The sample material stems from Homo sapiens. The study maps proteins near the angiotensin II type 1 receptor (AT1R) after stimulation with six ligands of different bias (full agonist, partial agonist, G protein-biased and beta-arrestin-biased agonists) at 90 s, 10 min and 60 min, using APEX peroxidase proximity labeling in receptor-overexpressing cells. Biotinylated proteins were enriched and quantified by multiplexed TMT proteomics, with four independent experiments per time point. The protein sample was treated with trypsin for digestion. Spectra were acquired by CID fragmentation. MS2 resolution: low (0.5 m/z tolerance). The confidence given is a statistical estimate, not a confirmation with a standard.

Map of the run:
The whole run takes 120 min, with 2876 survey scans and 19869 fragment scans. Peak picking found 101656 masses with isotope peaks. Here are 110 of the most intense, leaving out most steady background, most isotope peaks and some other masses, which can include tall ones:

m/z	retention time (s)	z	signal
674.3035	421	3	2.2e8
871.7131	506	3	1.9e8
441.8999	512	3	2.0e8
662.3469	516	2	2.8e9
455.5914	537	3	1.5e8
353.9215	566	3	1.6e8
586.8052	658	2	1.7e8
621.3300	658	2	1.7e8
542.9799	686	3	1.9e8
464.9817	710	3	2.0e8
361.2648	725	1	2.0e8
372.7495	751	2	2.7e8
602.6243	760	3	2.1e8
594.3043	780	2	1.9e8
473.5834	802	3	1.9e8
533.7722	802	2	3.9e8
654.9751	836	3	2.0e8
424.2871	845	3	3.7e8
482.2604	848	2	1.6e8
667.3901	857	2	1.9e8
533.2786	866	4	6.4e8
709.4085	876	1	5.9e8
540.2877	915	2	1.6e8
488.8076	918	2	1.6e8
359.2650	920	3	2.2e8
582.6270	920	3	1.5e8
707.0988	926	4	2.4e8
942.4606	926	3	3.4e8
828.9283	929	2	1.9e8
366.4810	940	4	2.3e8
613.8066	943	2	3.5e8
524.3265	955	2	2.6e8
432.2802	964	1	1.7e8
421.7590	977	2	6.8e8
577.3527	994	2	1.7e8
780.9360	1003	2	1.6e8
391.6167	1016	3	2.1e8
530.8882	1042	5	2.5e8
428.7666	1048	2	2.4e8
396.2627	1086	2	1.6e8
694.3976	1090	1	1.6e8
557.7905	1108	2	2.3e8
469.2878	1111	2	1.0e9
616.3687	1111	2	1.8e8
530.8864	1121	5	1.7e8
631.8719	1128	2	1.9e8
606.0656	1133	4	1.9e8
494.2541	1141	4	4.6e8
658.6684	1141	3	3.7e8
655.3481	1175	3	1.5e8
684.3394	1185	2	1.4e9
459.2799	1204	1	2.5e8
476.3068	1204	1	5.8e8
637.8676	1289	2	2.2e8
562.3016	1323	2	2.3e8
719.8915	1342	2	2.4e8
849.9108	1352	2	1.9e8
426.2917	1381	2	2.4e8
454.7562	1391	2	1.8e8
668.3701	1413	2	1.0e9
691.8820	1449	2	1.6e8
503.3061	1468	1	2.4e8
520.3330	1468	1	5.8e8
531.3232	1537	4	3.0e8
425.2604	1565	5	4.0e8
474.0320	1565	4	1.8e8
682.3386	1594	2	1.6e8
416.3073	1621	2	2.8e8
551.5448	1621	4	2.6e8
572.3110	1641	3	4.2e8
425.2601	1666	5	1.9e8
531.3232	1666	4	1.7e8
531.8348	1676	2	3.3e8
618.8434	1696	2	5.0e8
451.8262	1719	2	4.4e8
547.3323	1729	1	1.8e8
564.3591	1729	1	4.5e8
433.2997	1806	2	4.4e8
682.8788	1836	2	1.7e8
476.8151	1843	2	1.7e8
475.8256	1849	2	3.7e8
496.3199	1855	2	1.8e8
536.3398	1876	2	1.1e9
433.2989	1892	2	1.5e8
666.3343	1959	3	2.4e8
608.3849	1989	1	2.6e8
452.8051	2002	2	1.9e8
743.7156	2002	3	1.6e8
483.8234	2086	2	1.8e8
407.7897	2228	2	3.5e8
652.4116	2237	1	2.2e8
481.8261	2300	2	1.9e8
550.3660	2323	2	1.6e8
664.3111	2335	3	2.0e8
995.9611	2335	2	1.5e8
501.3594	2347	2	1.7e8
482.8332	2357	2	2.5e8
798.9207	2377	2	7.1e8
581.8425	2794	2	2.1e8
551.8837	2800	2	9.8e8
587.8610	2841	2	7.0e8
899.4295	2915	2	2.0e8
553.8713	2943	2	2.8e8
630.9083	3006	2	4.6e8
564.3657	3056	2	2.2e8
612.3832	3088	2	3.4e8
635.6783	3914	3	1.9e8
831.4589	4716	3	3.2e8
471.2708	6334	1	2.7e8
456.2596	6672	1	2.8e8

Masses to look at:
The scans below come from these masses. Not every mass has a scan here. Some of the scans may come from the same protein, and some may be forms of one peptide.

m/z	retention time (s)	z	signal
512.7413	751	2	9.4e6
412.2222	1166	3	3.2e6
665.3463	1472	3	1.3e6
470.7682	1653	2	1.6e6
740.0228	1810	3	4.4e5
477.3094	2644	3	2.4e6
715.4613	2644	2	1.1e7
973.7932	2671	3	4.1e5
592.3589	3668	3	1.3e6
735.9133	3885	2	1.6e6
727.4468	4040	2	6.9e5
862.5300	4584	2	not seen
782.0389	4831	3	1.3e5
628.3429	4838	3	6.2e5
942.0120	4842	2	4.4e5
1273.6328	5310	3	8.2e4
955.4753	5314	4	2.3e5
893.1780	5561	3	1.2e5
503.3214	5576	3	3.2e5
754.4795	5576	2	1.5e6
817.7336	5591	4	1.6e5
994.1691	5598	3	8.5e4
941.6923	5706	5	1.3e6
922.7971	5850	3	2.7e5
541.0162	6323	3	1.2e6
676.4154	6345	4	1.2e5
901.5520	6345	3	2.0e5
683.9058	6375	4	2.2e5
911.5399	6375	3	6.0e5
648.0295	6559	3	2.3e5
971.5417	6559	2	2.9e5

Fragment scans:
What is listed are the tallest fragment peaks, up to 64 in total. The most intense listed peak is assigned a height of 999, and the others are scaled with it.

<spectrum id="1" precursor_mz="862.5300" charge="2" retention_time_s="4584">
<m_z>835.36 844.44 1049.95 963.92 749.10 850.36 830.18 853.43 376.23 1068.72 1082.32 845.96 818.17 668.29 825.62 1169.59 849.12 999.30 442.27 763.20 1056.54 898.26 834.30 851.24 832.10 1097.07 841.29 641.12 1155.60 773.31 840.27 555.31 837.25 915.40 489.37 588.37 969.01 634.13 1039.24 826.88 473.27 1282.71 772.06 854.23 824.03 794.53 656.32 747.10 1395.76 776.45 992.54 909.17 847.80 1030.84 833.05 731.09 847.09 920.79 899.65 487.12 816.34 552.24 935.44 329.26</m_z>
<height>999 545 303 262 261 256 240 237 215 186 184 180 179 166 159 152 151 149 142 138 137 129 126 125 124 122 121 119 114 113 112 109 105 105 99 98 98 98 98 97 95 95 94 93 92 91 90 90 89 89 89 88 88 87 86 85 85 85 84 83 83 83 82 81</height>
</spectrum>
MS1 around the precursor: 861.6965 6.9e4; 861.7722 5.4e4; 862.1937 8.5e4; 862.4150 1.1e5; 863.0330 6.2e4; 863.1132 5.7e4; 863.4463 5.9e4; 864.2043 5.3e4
Peptide: [+229.1629]-VLLTGLTEVPVPTR
ID confidence: 0.99
Protein: Sodium bicarbonate cotransporter 3 (SLC4A7, Q9Y6M7)
Peak identities:
ion	m/z
p-18^2+	853.43
y6	668.29
y11	1169.59
b2	442.27
b8	1056.54
b9	1155.60
b3	555.31
y12	1282.71
b4	656.32
y13	1395.76
y5-17	552.24
b1	329.26

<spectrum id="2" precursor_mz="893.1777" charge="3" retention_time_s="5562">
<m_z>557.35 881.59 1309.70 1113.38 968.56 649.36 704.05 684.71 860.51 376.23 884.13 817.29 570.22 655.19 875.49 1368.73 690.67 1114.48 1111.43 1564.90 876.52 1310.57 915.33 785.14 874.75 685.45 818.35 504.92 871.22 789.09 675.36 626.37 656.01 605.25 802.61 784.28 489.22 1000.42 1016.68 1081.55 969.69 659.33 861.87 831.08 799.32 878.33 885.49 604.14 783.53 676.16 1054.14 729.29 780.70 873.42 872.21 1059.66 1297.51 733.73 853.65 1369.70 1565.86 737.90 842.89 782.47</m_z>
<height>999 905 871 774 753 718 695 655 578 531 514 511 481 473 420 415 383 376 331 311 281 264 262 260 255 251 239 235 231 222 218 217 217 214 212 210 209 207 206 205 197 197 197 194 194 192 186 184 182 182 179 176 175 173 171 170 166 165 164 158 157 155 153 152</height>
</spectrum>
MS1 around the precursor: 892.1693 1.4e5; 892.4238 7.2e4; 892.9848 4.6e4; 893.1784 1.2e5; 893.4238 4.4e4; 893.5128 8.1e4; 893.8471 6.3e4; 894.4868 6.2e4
Peptide: [+229.1629]-NILPM[+15.9949]TPVWAPVPNLNADLK[+229.1629]
ID confidence: 0.99
Protein: Protein transport protein Sec24B (SEC24B, O95487)
Peak identities:
ion	m/z
y8^2+	557.35
y10	1309.70
y8	1113.38
b4-18 or b9^2+	649.36
b10^2+	684.71
y1	376.23
b3	570.22
y10^2+	655.19
b10	1368.73
y11^2+	690.67
y8 isotope	1114.48
b8 or y18^2+	1111.43
b12	1564.90
y10 isotope	1310.57
b6	915.33
y4	675.36
y12^2+	784.28
y2	489.22
y7	1016.68
y6-17	885.49
y3	604.14
b9	1297.51
b11^2+	733.73
b10 isotope	1369.70
b12 isotope	1565.86

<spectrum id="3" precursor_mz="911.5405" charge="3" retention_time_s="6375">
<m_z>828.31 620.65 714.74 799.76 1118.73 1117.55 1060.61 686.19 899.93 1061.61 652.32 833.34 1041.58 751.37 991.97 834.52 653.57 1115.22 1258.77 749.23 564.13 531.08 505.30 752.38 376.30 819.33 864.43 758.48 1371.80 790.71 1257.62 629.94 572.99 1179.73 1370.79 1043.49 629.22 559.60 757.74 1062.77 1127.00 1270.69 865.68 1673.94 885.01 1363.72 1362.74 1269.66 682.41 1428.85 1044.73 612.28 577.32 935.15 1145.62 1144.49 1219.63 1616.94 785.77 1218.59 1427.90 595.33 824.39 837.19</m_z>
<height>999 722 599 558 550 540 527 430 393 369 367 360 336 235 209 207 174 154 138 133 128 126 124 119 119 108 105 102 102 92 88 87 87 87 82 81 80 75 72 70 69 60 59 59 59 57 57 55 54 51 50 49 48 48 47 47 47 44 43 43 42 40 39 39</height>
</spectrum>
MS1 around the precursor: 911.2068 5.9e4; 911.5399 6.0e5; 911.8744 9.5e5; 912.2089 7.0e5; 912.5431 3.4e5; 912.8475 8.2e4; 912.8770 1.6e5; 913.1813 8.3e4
Peptide: [+229.1629]-SLFAGQPLTILGSTGPVLVFEK[+229.1629]
ID confidence: 0.99
Protein: Sodium bicarbonate cotransporter 3 (SLC4A7, Q9Y6M7)
Peak identities:
ion	m/z
b12^2+	714.74
y8	1117.55
y7	1060.61
b11^2+	686.19
y7 isotope	1061.61
y3	652.32
b6	833.34
b19^2+	1041.58
y4	751.37
b18^2+	991.97
b6 isotope	834.52
y10^2+	653.57
y7^2+	531.08
y2	505.30
y4 isotope	752.38
y1 or y4^2+	376.30
y5	864.43
b10	1257.62
b9^2+	572.99
b11	1370.79
b8 or y18^2+	1043.49
b10^2+	629.22
b13^2+	757.74
y11 isotope	1363.72
y11	1362.74
b3	577.32
b17^2+	935.15
b9	1144.49
y9	1218.59
b12	1427.90

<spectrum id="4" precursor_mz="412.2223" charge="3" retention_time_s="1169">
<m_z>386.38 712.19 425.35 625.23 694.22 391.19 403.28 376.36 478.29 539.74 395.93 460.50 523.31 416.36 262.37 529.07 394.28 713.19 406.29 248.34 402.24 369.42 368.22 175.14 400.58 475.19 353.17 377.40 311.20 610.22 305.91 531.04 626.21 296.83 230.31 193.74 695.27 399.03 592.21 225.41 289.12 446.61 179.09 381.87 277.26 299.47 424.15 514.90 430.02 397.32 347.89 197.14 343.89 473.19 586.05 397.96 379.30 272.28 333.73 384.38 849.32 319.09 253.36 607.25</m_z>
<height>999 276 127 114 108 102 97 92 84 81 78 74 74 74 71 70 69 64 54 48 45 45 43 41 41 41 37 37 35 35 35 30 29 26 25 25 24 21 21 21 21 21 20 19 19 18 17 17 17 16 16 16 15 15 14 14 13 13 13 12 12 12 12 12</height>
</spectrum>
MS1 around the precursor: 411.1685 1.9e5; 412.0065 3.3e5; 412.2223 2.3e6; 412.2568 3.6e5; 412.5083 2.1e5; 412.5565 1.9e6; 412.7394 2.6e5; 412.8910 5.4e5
Peptide: [+229.1629]-FTFSHPNR
ID confidence: 0.99
Protein: Protein arginine N-methyltransferase 5 (PRMT5, O14744)
Peak identities:
ion	m/z
y3	386.38
b4	712.19
b5^2+	425.35
b3	625.23
b2	478.29
y4	523.31
y4^2+	262.37
b4 isotope	713.19
y3-18	368.22
y1	175.14
y5	610.22
y5^2+	305.91
b3 isotope	626.21
y2	289.12

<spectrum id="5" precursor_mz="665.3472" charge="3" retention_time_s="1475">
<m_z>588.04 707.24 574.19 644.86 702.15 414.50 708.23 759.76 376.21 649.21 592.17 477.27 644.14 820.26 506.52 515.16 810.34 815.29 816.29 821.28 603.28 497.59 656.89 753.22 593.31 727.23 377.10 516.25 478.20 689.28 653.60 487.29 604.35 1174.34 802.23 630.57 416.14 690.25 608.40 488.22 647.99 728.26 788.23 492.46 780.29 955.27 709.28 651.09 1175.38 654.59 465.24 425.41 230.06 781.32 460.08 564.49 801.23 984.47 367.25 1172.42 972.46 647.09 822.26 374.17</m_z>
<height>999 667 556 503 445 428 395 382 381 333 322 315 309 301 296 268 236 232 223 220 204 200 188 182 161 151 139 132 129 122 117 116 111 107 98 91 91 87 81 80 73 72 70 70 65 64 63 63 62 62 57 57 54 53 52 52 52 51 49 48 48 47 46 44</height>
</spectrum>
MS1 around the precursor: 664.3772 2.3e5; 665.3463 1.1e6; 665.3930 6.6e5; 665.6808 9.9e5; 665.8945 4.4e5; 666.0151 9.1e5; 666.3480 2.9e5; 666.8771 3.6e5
Peptide: [+229.1629]-HQGDLSSGYLDDTK[+229.1629]
ID confidence: 0.99
Protein: TRAF-type zinc finger domain-containing protein 1 (TRAFD1, O14545)
Peak identities:
ion	m/z
b9^2+	588.04
y4	707.24
b11^2+	702.15
y4 isotope	708.23
b12^2+	759.76
y1	376.21
b4-18	649.21
y3	592.17
y2	477.27
b10^2+	644.14
y5	820.26
b8^2+	506.52
b13^2+	810.34
b8-17^2+ or b8-18^2+	497.59
y3 isotope	593.31
y1 isotope	377.10
y2 isotope	478.20
y4-18	689.28
b9	1174.34
y5-18	802.23
b5	780.29
b9 isotope	1175.38
y8^2+	564.49
b1	367.25

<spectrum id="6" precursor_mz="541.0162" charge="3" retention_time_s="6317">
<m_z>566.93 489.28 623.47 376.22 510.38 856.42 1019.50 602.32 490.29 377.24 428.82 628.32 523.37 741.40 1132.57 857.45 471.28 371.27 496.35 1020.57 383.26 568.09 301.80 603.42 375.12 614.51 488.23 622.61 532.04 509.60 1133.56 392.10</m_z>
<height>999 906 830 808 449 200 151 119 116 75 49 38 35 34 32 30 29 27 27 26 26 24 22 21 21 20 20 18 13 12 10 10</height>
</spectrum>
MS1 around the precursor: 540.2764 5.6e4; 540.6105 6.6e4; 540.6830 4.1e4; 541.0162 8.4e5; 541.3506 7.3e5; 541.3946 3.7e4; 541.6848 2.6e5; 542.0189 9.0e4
Peptide: [+229.1629]-ALTLLDYLIK[+229.1629]
ID confidence: 0.65
Other possibilities: [+229.1629]-ALTLLDYLLK[+229.1629] (0.35)
Leucine and isoleucine cannot be told apart here.
Protein: Epsin-2 (EPN2, O95208) (or a close relative)
Peak identities, taking the likeliest candidate:
ion	m/z
b8^2+	566.93
y2	489.28
b9^2+	623.47
y1	376.22
b7^2+	510.38
b6	856.42
b7	1019.50
y3	602.32
y2 isotope	490.29
y1 isotope	377.24
b6^2+	428.82
b4	628.32
b5	741.40
b8	1132.57
b6 isotope	857.45
y2-18	471.28
b5^2+	371.27
b7 isotope	1020.57
y4^2+	383.26
y3^2+	301.80
y3 isotope	603.42
b9-18^2+	614.51
b8 isotope	1133.56

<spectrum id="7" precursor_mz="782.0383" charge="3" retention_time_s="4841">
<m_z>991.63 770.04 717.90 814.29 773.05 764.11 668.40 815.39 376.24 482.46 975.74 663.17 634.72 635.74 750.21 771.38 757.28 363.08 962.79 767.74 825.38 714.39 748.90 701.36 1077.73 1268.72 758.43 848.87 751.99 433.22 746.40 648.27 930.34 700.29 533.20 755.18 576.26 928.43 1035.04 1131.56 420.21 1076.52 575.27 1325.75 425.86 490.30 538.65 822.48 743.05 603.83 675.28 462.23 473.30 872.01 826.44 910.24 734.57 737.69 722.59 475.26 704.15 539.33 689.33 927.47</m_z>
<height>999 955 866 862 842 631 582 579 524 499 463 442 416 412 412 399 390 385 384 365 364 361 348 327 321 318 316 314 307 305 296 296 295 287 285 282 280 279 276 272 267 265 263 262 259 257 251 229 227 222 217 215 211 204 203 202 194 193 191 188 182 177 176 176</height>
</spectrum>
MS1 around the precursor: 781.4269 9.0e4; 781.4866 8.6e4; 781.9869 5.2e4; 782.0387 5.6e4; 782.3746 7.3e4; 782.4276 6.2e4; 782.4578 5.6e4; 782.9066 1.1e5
Peptide: [+229.1629]-QAEETAAFEEVMMDIGSTR
ID confidence: 0.90
Protein: CREB-regulated transcription coactivator 2 (CRTC2, Q53ET0)
Peak identities:
ion	m/z
b16^2+	991.63
b11^2+	717.90
b10^2+	668.40
y11^2+	634.72
y3	363.08
b15^2+	962.79
b8	1077.73
b13^2+	848.87
y6	648.27
b7	930.34
y5	533.20
b17^2+	1035.04
y4	420.21
b18-18^2+	1076.52
b9^2+	603.83
y8	910.24
y13-18^2+	734.57

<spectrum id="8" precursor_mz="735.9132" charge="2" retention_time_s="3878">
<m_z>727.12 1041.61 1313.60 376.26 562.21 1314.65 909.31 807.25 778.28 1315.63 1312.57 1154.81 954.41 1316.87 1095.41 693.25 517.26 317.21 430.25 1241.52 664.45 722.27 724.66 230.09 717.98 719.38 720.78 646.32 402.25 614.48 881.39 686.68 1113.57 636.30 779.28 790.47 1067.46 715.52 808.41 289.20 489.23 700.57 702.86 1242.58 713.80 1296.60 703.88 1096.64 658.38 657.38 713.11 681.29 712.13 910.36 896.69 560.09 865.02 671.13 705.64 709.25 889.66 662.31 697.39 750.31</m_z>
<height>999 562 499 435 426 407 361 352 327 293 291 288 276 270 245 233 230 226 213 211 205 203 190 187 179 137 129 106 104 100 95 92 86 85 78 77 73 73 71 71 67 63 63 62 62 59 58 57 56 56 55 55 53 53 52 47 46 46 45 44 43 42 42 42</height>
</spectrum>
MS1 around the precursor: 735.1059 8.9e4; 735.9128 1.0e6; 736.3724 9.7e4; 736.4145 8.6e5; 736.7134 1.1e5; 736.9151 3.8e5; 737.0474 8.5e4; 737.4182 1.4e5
Peptide: [+229.1629]-SLSFNMWK[+229.1629]
ID confidence: 0.99
Protein: Scavenger receptor class B member 1 (SCARB1, Q8WTV0)
Peak identities:
ion	m/z
p-18^2+	727.12
y6	1041.61
y1	376.26
y2	562.21
b6	909.31
y4	807.25
b5	778.28
y5	954.41
b7	1095.41
y3	693.25
b3	517.26
b1	317.21
b2	430.25
b4	664.45
b4-18	646.32
a2	402.25
a6	881.39
a4	636.30
b5 isotope	779.28
y4-17	790.47
a7	1067.46
y4 isotope	808.41
a1	289.20
a3	489.23
b6 isotope	910.36
a5	750.31

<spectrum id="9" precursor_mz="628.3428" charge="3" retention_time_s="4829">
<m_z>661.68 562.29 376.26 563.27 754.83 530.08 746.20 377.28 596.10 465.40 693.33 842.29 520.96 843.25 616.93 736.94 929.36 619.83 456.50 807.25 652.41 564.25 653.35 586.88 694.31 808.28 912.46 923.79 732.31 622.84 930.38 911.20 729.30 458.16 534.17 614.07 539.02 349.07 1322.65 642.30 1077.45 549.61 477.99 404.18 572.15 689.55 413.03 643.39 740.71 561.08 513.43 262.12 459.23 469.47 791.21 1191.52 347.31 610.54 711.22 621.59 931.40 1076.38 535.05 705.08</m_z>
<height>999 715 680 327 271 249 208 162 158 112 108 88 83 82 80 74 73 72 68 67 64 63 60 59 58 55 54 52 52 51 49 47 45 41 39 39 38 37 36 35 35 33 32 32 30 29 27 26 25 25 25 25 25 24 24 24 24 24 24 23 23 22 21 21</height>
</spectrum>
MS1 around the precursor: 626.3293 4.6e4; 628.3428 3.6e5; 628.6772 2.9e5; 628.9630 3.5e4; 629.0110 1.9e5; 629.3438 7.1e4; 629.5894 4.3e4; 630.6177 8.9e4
Relative to scan 8, the neutral mass is about 412.19 Da heavier. The peaks in common include that scan's y1, y2, y3 and y4. Shifted by that mass: scan 8's b1 to 729.30 (b5 here), b2 to 842.29 (b6 here), b3 to 929.36 (b7 here), b4 to 1076.38 (b8 here).
Peptide: [+229.1629]-IDPSSLSFNMWK[+229.1629]
ID confidence: 0.99
Protein: Scavenger receptor class B member 1 (SCARB1, Q8WTV0)
Peak identities:
ion	m/z
b10^2+	661.68
y2	562.29
y1	376.26
y2 isotope	563.27
b11^2+	754.83
y1 isotope	377.28
b9^2+	596.10
b7^2+	465.40
y3	693.33
b6	842.29
y6^2+	520.96
b7	929.36
y4	807.25
y3 isotope	694.31
b7 isotope	930.38
b5	729.30
b2	458.16
b4	642.30
b5-18	711.22
b8	1076.38

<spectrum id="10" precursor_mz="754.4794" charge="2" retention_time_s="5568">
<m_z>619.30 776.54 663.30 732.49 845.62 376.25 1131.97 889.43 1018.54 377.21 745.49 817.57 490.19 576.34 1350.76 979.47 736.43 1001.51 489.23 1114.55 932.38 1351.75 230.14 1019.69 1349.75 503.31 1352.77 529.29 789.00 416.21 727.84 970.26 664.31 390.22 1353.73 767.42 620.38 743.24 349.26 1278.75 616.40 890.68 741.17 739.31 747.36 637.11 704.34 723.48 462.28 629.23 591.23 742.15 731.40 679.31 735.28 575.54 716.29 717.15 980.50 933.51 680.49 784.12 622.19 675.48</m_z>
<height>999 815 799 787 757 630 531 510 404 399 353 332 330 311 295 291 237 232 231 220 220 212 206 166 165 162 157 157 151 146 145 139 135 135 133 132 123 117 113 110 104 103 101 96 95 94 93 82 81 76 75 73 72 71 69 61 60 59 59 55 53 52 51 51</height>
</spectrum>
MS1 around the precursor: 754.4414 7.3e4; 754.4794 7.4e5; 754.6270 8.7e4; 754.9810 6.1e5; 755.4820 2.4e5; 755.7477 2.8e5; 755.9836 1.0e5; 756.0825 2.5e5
Peptide: [+229.1629]-FLEIISSIK[+229.1629]
ID confidence: 0.99
Protein: Insulin-like growth factor 1 receptor (IGF1R, P08069)
Peak identities:
ion	m/z
b3	619.30
y5	776.54
y4	663.30
b4	732.49
b5	845.62
y1	376.25
y8	1131.97
y6	889.43
y7	1018.54
p-18^2+	745.49
b2	490.19
y3	576.34
b7-18 or y7-17	1001.51
y2	489.23
b8-18 or y8-17	1114.55
b6	932.38
y4 isotope	664.31
b3 isotope	620.38
a1	349.26
a2	462.28
a3	591.23
b6 isotope	933.51

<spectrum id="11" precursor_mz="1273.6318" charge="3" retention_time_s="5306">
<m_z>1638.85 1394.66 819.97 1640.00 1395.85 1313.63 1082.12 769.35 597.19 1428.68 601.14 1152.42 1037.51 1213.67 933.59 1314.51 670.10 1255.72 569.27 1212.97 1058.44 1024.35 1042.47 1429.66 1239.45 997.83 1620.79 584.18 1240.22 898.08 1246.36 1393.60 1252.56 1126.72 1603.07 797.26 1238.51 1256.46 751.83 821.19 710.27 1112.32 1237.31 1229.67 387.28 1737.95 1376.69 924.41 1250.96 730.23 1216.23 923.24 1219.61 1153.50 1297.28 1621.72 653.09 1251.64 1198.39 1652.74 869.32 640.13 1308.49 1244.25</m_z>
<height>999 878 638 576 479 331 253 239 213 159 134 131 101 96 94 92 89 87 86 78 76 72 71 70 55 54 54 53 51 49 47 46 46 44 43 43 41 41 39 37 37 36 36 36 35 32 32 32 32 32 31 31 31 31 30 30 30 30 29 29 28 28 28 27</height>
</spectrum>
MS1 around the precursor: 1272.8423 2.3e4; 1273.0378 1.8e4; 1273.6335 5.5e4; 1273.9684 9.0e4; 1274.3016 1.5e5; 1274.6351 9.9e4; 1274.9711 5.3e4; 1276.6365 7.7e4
Peptide: [+229.1629]-LPEPEELDLEPENMESVPLDPSASSSSLPLPDR
ID confidence: 0.99
Protein: Insulin-like growth factor 1 receptor (IGF1R, P08069)
Peak identities:
ion	m/z
y16	1638.85
b10	1394.66
y16^2+	819.97
y16 isotope	1640.00
b10 isotope	1395.85
y13	1313.63
b17-18^2+	1082.12
y5	597.19
y14	1428.68
b8	1152.42
b7	1037.51
b14^2+	933.59
y13 isotope	1314.51
b3	569.27
y23^2+	1212.97
y10	1058.44
y14 isotope	1429.66
b12	1620.79
y7	797.26
y6	710.27
y3	387.28
y17	1737.95
b10-18	1376.69
b6	924.41
b8 isotope	1153.50
y17^2+	869.32

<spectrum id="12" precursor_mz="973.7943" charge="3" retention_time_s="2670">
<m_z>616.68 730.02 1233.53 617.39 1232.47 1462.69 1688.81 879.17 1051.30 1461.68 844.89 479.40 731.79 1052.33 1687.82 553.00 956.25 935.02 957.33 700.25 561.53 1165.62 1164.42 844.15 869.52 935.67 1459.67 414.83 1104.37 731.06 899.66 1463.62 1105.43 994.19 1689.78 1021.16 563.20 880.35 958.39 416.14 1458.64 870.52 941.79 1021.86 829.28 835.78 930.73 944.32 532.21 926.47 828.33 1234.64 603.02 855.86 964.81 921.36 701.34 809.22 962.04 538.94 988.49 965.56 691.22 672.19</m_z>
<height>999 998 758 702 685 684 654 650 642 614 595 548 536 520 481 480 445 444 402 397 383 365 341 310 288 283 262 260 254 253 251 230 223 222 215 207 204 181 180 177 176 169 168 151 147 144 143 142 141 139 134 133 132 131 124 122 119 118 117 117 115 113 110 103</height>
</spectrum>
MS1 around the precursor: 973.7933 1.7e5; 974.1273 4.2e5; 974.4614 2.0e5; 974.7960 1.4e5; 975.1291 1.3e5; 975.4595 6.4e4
Peptide: [+229.1629]-GEFHQEFQPEPSLLGDSTNSGEER
ID confidence: 0.99
Protein: Leucine-rich repeat and calponin homology domain-containing protein 1 (LRCH1, Q9Y2L9)
Peak identities:
ion	m/z
b8^2+	616.68
b10^2+	730.02
b8	1232.47
y14 isotope	1462.69
y8	879.17
y10	1051.30
y14	1461.68
y16^2+	844.89
b6^2+	479.40
y14^2+	731.79
y10 isotope	1052.33
y16	1687.82
b7^2+	553.00
b14^2+	935.02
b4	700.25
y11	1164.42
b13-18^2+	869.52
b5^2+	414.83
b7	1104.37
b7 isotope	1105.43
y9	994.19
b16^2+	1021.16
b3	563.20
y8 isotope	880.35
b2	416.14
b10	1458.64
b14-17^2+ or b14-18^2+	926.47
b5	828.33
b4 isotope	701.34
y6	691.22

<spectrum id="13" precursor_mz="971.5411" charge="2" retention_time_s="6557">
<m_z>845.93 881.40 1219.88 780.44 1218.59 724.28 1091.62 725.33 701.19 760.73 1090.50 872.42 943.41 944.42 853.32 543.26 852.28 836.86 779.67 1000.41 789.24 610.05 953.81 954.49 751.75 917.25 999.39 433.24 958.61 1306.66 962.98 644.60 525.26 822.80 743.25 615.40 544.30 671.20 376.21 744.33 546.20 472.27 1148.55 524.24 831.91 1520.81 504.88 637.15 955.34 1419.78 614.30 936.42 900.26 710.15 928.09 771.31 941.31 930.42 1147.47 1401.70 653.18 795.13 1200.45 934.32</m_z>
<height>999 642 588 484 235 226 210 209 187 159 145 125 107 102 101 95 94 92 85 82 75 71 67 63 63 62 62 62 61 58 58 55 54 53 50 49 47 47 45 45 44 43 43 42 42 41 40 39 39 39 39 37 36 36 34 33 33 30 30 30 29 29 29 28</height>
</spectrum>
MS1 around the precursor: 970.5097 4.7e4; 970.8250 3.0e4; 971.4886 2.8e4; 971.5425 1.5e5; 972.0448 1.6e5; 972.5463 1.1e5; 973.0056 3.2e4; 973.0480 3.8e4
Peptide: [+229.1629]-ISAIESLFGASLTGIAY
ID confidence: 0.90
Protein: Sodium bicarbonate cotransporter 3 (SLC4A7, Q9Y6M7)
Peak identities:
ion	m/z
b10	1218.59
y7	724.28
b8	1090.50
b7	943.41
y9	852.28
y10	999.39
b5	743.25
y5	524.24
y6	637.15
b4	614.30
b9	1147.47

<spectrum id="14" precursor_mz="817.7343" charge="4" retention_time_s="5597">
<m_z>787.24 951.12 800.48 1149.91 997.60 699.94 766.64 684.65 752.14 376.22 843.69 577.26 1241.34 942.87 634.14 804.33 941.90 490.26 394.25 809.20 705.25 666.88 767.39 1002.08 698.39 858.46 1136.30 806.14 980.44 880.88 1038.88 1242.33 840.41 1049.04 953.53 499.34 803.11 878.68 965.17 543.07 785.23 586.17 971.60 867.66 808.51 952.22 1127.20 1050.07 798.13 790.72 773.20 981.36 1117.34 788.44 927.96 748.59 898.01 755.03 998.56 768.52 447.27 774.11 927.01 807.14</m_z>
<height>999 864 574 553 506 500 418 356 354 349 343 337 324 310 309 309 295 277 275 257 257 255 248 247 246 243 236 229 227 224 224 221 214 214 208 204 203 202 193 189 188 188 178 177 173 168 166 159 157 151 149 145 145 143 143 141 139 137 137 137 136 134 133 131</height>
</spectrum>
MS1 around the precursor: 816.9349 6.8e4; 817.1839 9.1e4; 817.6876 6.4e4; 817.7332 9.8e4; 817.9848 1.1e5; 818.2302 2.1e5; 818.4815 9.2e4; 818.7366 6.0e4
Peptide: [+229.1629]-ILVQLSPHDNLILSQPVSSPLPLSGGK[+229.1629]
ID confidence: 0.90
Protein: C-myc promoter-binding protein (DENND4A, Q7Z401)
Peak identities:
ion	m/z
b12^2+ or y6	787.24
b15^2+	951.12
y8	997.60
y12^2+	684.65
y1	376.22
b13^2+	843.69
y4	577.26
b21^2+	1241.34
y3	490.26
y6^2+	394.25
b19^2+	1136.30
b17^2+	1049.04
y8^2+	499.34
b19-18^2+	1127.20
y13^2+	748.59
y8 isotope	998.56

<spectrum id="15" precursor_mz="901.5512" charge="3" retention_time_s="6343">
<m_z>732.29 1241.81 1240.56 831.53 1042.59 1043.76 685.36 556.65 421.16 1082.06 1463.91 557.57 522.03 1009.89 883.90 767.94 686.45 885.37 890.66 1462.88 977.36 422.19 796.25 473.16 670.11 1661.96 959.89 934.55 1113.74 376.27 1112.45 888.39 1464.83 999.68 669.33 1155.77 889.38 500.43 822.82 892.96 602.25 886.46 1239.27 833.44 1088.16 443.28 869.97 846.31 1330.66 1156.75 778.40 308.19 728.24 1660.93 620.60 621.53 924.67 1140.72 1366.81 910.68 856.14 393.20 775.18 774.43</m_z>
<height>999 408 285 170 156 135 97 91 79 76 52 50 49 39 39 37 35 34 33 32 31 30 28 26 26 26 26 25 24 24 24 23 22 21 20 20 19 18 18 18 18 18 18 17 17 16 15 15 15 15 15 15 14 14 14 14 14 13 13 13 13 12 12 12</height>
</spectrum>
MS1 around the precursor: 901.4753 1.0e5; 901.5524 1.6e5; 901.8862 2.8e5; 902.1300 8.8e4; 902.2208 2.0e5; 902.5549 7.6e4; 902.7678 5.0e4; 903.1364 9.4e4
Peptide: [+229.1629]-NVLNSQNLQPPIIPLFPVIK[+229.1629]
ID confidence: 0.99
Protein: Rap guanine nucleotide exchange factor 2 (RAPGEF2, Q9Y4G8)
Peak identities:
ion	m/z
y11^2+	732.29
b9	1240.56
y7	1042.59
y4	685.36
b8^2+	556.65
y7^2+	522.03
y4 isotope	686.45
b6	885.37
y11	1462.88
y12^2+	796.25
y6^2+	473.16
y1	376.27
b8	1112.45
b10^2+	669.33
b6 isotope	886.46

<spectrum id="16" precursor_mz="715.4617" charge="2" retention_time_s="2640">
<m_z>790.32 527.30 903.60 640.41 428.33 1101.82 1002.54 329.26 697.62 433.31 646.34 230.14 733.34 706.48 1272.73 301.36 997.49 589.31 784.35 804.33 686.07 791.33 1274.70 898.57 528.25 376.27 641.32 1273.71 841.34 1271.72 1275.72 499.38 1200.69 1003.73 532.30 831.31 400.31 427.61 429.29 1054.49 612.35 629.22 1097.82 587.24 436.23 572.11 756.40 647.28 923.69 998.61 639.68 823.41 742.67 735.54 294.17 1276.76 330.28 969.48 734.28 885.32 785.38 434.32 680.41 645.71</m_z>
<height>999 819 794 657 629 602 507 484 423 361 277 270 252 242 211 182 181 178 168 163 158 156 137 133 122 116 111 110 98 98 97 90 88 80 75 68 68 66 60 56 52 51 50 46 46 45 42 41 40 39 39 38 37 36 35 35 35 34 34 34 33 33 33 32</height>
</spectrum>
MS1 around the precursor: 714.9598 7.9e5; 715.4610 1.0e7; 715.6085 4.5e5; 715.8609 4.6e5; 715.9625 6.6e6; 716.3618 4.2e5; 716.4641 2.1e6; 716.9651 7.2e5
Peptide: [+229.1629]-VVVLGSGGVGK[+229.1629]
ID confidence: 0.99
Protein: Ras-related protein Rap-2b (RAP2B, P61225) (or a close relative)
Peak identities:
ion	m/z
y7	790.32
b3	527.30
y8	903.60
b4	640.41
b2	428.33
y10	1101.82
y9	1002.54
b1	329.26
b5	697.62
y2	433.31
y5	646.34
y6	733.34
p-18^2+	706.48
a1	301.36
b9	997.49
y4	589.31
b6	784.35
y7 isotope	791.33
b8	898.57
b3 isotope	528.25
y1	376.27
b4 isotope	641.32
b7	841.34
a3	499.38
y9 isotope	1003.73
y3	532.30
a2	400.31
b2 isotope	429.29
b10	1054.49
a4	612.35
y5-17	629.22
a6	756.40
y5 isotope	647.28
b9 isotope	998.61
b7-18	823.41
a9	969.48
y6 isotope	734.28
b6 isotope	785.38
y2 isotope	434.32

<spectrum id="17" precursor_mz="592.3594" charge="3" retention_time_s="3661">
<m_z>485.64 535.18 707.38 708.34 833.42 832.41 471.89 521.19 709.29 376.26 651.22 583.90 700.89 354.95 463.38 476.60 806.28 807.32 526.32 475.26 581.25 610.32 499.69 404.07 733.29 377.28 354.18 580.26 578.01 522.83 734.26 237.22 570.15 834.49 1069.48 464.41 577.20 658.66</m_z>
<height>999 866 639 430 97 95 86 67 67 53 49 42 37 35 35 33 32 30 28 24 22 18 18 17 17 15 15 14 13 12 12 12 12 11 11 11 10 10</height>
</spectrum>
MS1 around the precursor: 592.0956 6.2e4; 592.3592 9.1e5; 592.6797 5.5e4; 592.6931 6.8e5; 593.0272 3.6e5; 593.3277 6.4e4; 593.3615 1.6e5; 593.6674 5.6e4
Peptide: [+229.1629]-AVYIGVHVPFSK[+229.1629]
ID confidence: 0.99
Protein: Sodium bicarbonate cotransporter 3 (SLC4A7, Q9Y6M7)
Peak identities:
ion	m/z
b7^2+	485.64
a3 or b8^2+	535.18
y4	707.38
b6	832.41
y6^2+	471.89
y1	376.26
b11^2+	700.89
y5	806.28
y1 isotope	377.28

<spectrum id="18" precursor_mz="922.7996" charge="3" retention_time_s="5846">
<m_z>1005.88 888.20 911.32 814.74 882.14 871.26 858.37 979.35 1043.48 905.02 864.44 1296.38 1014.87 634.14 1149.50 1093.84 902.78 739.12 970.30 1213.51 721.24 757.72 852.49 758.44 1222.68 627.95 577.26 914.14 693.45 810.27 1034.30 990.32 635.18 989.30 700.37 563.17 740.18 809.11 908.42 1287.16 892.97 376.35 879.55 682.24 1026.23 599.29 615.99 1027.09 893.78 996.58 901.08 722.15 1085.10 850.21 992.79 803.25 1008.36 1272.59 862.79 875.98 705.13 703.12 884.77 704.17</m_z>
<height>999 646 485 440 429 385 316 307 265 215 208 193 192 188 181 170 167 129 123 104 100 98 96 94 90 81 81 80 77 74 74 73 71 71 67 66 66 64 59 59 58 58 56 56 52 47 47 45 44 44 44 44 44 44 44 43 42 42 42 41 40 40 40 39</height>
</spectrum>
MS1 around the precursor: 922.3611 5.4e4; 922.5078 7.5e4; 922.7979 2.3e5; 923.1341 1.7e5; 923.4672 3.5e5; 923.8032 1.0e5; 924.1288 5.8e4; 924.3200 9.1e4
Peptide: [+229.1629]-EIEVDSSPSVLEILDTAGTEQFAS
ID confidence: 0.90
Protein: Ras-related protein Rap-2b (RAP2B, P61225) (or a close relative)
Peak identities:
ion	m/z
y9	911.32
b13^2+	814.74
b14^2+	871.26
b16^2+	979.35
b18^2+	1043.48
b17^2+	1014.87
b20-18^2+ or b20-17^2+	1149.50
b19^2+	1093.84
y7	739.12
b21-18^2+ or b21-17^2+	1213.51
y7-18	721.24
b12^2+	757.72
y8	810.27
b7	989.30
b4	700.37
y5-18	563.17
y7 isotope	740.18
y10	1026.23
y7-18 isotope	722.15
y10-18	1008.36
b10	1272.59

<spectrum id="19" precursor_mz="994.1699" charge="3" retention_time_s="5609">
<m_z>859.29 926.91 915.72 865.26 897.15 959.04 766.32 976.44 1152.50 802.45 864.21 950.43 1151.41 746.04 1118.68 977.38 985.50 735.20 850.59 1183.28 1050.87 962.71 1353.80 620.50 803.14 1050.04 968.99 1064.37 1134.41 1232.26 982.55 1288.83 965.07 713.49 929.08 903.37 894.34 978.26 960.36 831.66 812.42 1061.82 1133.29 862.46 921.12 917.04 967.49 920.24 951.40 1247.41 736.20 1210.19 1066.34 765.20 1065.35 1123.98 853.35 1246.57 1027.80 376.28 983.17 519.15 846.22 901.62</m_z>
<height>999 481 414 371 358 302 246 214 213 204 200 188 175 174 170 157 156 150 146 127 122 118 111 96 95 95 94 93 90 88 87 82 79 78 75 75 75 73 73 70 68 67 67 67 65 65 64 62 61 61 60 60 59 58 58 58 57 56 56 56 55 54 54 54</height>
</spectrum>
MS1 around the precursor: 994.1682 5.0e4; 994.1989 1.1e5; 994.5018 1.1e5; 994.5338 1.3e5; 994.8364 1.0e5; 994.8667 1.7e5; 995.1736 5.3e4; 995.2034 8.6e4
Peptide: [+229.1629]-ISGESMESTPELLLISSLEDTNETR
ID confidence: 0.99
Protein: C-myc promoter-binding protein (DENND4A, Q7Z401)
Peak identities:
ion	m/z
b14^2+	859.29
y16^2+ or b15^2+	915.72
b16^2+	959.04
y14^2+ or b13^2+	802.45
y7	864.21
b16-18^2+ or b16-17^2+	950.43
y10 or b9	1151.41
y13^2+ or b12^2+	746.04
y8	977.38
y6	735.20
y21^2+	1183.28
b18-18^2+	1050.04
y9	1064.37
y10-17	1134.41
b22^2+	1288.83
y8 isotope	978.26
y8-17	960.36
y6 isotope	736.20
y9 isotope	1065.35
y11-18	1246.57
y4	519.15
y7-18	846.22

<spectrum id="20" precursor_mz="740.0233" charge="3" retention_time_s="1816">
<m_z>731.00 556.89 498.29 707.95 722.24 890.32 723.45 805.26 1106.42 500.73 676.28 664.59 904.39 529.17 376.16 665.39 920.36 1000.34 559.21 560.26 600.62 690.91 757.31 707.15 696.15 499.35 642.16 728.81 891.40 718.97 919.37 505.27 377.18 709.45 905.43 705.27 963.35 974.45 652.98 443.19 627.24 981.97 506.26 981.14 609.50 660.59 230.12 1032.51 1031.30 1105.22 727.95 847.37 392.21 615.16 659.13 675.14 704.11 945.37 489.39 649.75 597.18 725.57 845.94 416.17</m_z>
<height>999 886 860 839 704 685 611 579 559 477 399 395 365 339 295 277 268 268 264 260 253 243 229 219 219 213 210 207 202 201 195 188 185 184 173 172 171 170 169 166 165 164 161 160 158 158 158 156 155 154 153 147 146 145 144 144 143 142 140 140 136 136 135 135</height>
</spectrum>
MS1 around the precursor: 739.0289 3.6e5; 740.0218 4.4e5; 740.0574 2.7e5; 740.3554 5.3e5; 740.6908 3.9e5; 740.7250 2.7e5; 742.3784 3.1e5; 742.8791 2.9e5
Peptide: [+229.1629]-VNAQDNELSNVEFHC[+57.0215]GR
ID confidence: 0.99
Protein: tRNA (uracil-5-)-methyltransferase homolog A (TRMT2A, Q8IZ69)
Peak identities:
ion	m/z
y12^2+	731.00
y6	805.26
b7^2+ or y8-18^2+	500.73
y5	676.28
y7	904.39
y4	529.17
b7 or y8-18	1000.34
b5	757.31
y7 isotope	905.43
b2	443.19
y3	392.21
y16^2+	945.37

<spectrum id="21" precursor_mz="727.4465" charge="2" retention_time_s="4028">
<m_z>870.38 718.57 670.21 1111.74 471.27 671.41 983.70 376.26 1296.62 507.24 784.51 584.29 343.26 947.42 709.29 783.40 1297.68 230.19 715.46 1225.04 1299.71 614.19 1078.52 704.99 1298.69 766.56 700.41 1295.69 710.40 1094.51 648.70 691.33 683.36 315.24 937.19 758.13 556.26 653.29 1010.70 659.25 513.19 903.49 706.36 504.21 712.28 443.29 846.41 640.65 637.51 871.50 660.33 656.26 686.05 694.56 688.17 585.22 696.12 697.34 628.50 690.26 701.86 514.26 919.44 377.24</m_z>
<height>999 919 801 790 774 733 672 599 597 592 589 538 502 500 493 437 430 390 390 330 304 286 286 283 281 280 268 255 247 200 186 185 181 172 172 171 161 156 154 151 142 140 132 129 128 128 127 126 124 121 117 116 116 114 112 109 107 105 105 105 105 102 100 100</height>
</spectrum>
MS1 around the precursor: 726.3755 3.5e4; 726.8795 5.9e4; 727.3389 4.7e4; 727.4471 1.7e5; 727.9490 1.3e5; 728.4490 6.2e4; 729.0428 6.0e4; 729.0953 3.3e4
Peptide: [+229.1629]-LQLSLYMK[+229.1629]
ID confidence: 0.99
Protein: Scavenger receptor class B member 1 (SCARB1, Q8WTV0)
Peak identities:
ion	m/z
y5	870.38
p-18^2+	718.57
y3	670.21
y7	1111.74
b2	471.27
y6	983.70
y1	376.26
y2	507.24
b5	784.51
b3	584.29
b1	343.26
b6	947.42
y4	783.40
b7	1078.52
y7-17	1094.51
a1	315.24
a3 or y7^2+	556.26
b4-18 or y3-17	653.29
a2	443.29
y5 isotope	871.50
b3 isotope	585.22
y1 isotope	377.24

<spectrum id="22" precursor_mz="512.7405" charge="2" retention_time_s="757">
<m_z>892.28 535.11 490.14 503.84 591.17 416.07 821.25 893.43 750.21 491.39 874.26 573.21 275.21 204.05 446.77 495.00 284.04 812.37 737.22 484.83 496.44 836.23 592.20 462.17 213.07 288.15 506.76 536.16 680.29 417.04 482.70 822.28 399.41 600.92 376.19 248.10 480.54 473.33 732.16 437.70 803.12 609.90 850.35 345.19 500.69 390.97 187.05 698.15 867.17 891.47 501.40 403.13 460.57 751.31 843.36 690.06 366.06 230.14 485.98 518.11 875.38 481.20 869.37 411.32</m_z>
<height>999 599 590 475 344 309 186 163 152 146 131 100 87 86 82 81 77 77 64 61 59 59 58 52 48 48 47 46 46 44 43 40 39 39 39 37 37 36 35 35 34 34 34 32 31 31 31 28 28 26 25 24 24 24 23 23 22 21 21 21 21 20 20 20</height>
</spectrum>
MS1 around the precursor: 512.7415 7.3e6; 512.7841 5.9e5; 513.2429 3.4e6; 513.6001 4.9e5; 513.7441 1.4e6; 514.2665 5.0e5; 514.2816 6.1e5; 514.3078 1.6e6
Peptide: unassigned

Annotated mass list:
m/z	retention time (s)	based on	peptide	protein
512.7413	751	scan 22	not assigned	-
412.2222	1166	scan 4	[+229.1629]-FTFSHPNR	PRMT5
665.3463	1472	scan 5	[+229.1629]-HQGDLSSGYLDDTK[+229.1629]	TRAFD1
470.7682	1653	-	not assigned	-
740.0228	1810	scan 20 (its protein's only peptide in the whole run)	[+229.1629]-VNAQDNELSNVEFHC[+57.0215]GR	TRMT2A (rests on one peptide)
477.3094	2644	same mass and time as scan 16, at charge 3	[+229.1629]-VVVLGSGGVGK[+229.1629]	RAP2B (or a close relative)
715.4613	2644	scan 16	[+229.1629]-VVVLGSGGVGK[+229.1629]	RAP2B (or a close relative)
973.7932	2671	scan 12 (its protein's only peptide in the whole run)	[+229.1629]-GEFHQEFQPEPSLLGDSTNSGEER	LRCH1 (rests on one peptide)
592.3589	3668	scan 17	[+229.1629]-AVYIGVHVPFSK[+229.1629]	SLC4A7
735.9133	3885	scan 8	[+229.1629]-SLSFNMWK[+229.1629]	SCARB1
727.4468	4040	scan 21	[+229.1629]-LQLSLYMK[+229.1629]	SCARB1
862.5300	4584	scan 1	[+229.1629]-VLLTGLTEVPVPTR	SLC4A7
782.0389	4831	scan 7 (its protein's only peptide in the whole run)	[+229.1629]-QAEETAAFEEVMMDIGSTR	CRTC2 (rests on one peptide)
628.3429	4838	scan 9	[+229.1629]-IDPSSLSFNMWK[+229.1629]	SCARB1
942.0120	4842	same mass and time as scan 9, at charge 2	[+229.1629]-IDPSSLSFNMWK[+229.1629]	SCARB1
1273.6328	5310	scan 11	[+229.1629]-LPEPEELDLEPENMESVPLDPSASSSSLPLPDR	IGF1R
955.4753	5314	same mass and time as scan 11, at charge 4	[+229.1629]-LPEPEELDLEPENMESVPLDPSASSSSLPLPDR	IGF1R
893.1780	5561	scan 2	[+229.1629]-NILPM[+15.9949]TPVWAPVPNLNADLK[+229.1629]	SEC24B
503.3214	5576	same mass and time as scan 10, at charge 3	[+229.1629]-FLEIISSIK[+229.1629]	IGF1R
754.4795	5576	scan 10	[+229.1629]-FLEIISSIK[+229.1629]	IGF1R
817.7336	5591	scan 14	[+229.1629]-ILVQLSPHDNLILSQPVSSPLPLSGGK[+229.1629]	DENND4A
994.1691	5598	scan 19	[+229.1629]-ISGESMESTPELLLISSLEDTNETR	DENND4A
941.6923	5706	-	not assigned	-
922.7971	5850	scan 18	[+229.1629]-EIEVDSSPSVLEILDTAGTEQFAS	RAP2B (or a close relative)
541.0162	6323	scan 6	[+229.1629]-ALTLLDYLIK[+229.1629] (I or L uncertain)	EPN2 (or a close relative)
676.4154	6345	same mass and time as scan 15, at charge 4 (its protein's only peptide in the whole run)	[+229.1629]-NVLNSQNLQPPIIPLFPVIK[+229.1629]	RAPGEF2 (rests on one peptide)
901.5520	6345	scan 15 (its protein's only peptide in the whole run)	[+229.1629]-NVLNSQNLQPPIIPLFPVIK[+229.1629]	RAPGEF2 (rests on one peptide)
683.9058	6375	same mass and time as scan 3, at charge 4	[+229.1629]-SLFAGQPLTILGSTGPVLVFEK[+229.1629]	SLC4A7
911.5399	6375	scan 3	[+229.1629]-SLFAGQPLTILGSTGPVLVFEK[+229.1629]	SLC4A7
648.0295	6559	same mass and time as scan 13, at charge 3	[+229.1629]-ISAIESLFGASLTGIAY	SLC4A7
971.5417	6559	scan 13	[+229.1629]-ISAIESLFGASLTGIAY	SLC4A7

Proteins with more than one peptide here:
- Scans 1, 3, 13 and 17: 4 peptides of Sodium bicarbonate cotransporter 3 (SLC4A7, Q9Y6M7). These scans cover residues 42-53, 453-466 and 638-676 of its 1214 residues.
- Scans 8, 9 and 21: 3 peptides of Scavenger receptor class B member 1 (SCARB1, Q8WTV0). These scans cover residues 46-57 and 388-395 of its 552 residues.
- Scans 10 and 11: 2 peptides of Insulin-like growth factor 1 receptor (IGF1R, P08069). These scans cover residues 1259-1267 and 1287-1319 of its 1367 residues.
- Scans 14 and 19: 2 peptides of C-myc promoter-binding protein (DENND4A, Q7Z401). These scans cover residues 366-392 and 978-1002 of its 1863 residues.
- Scans 16 and 18: 2 peptides of Ras-related protein Rap-2b (RAP2B, P61225). These scans cover residues 6-16 and 43-66 of its 183 residues. Each could also come from a close relative.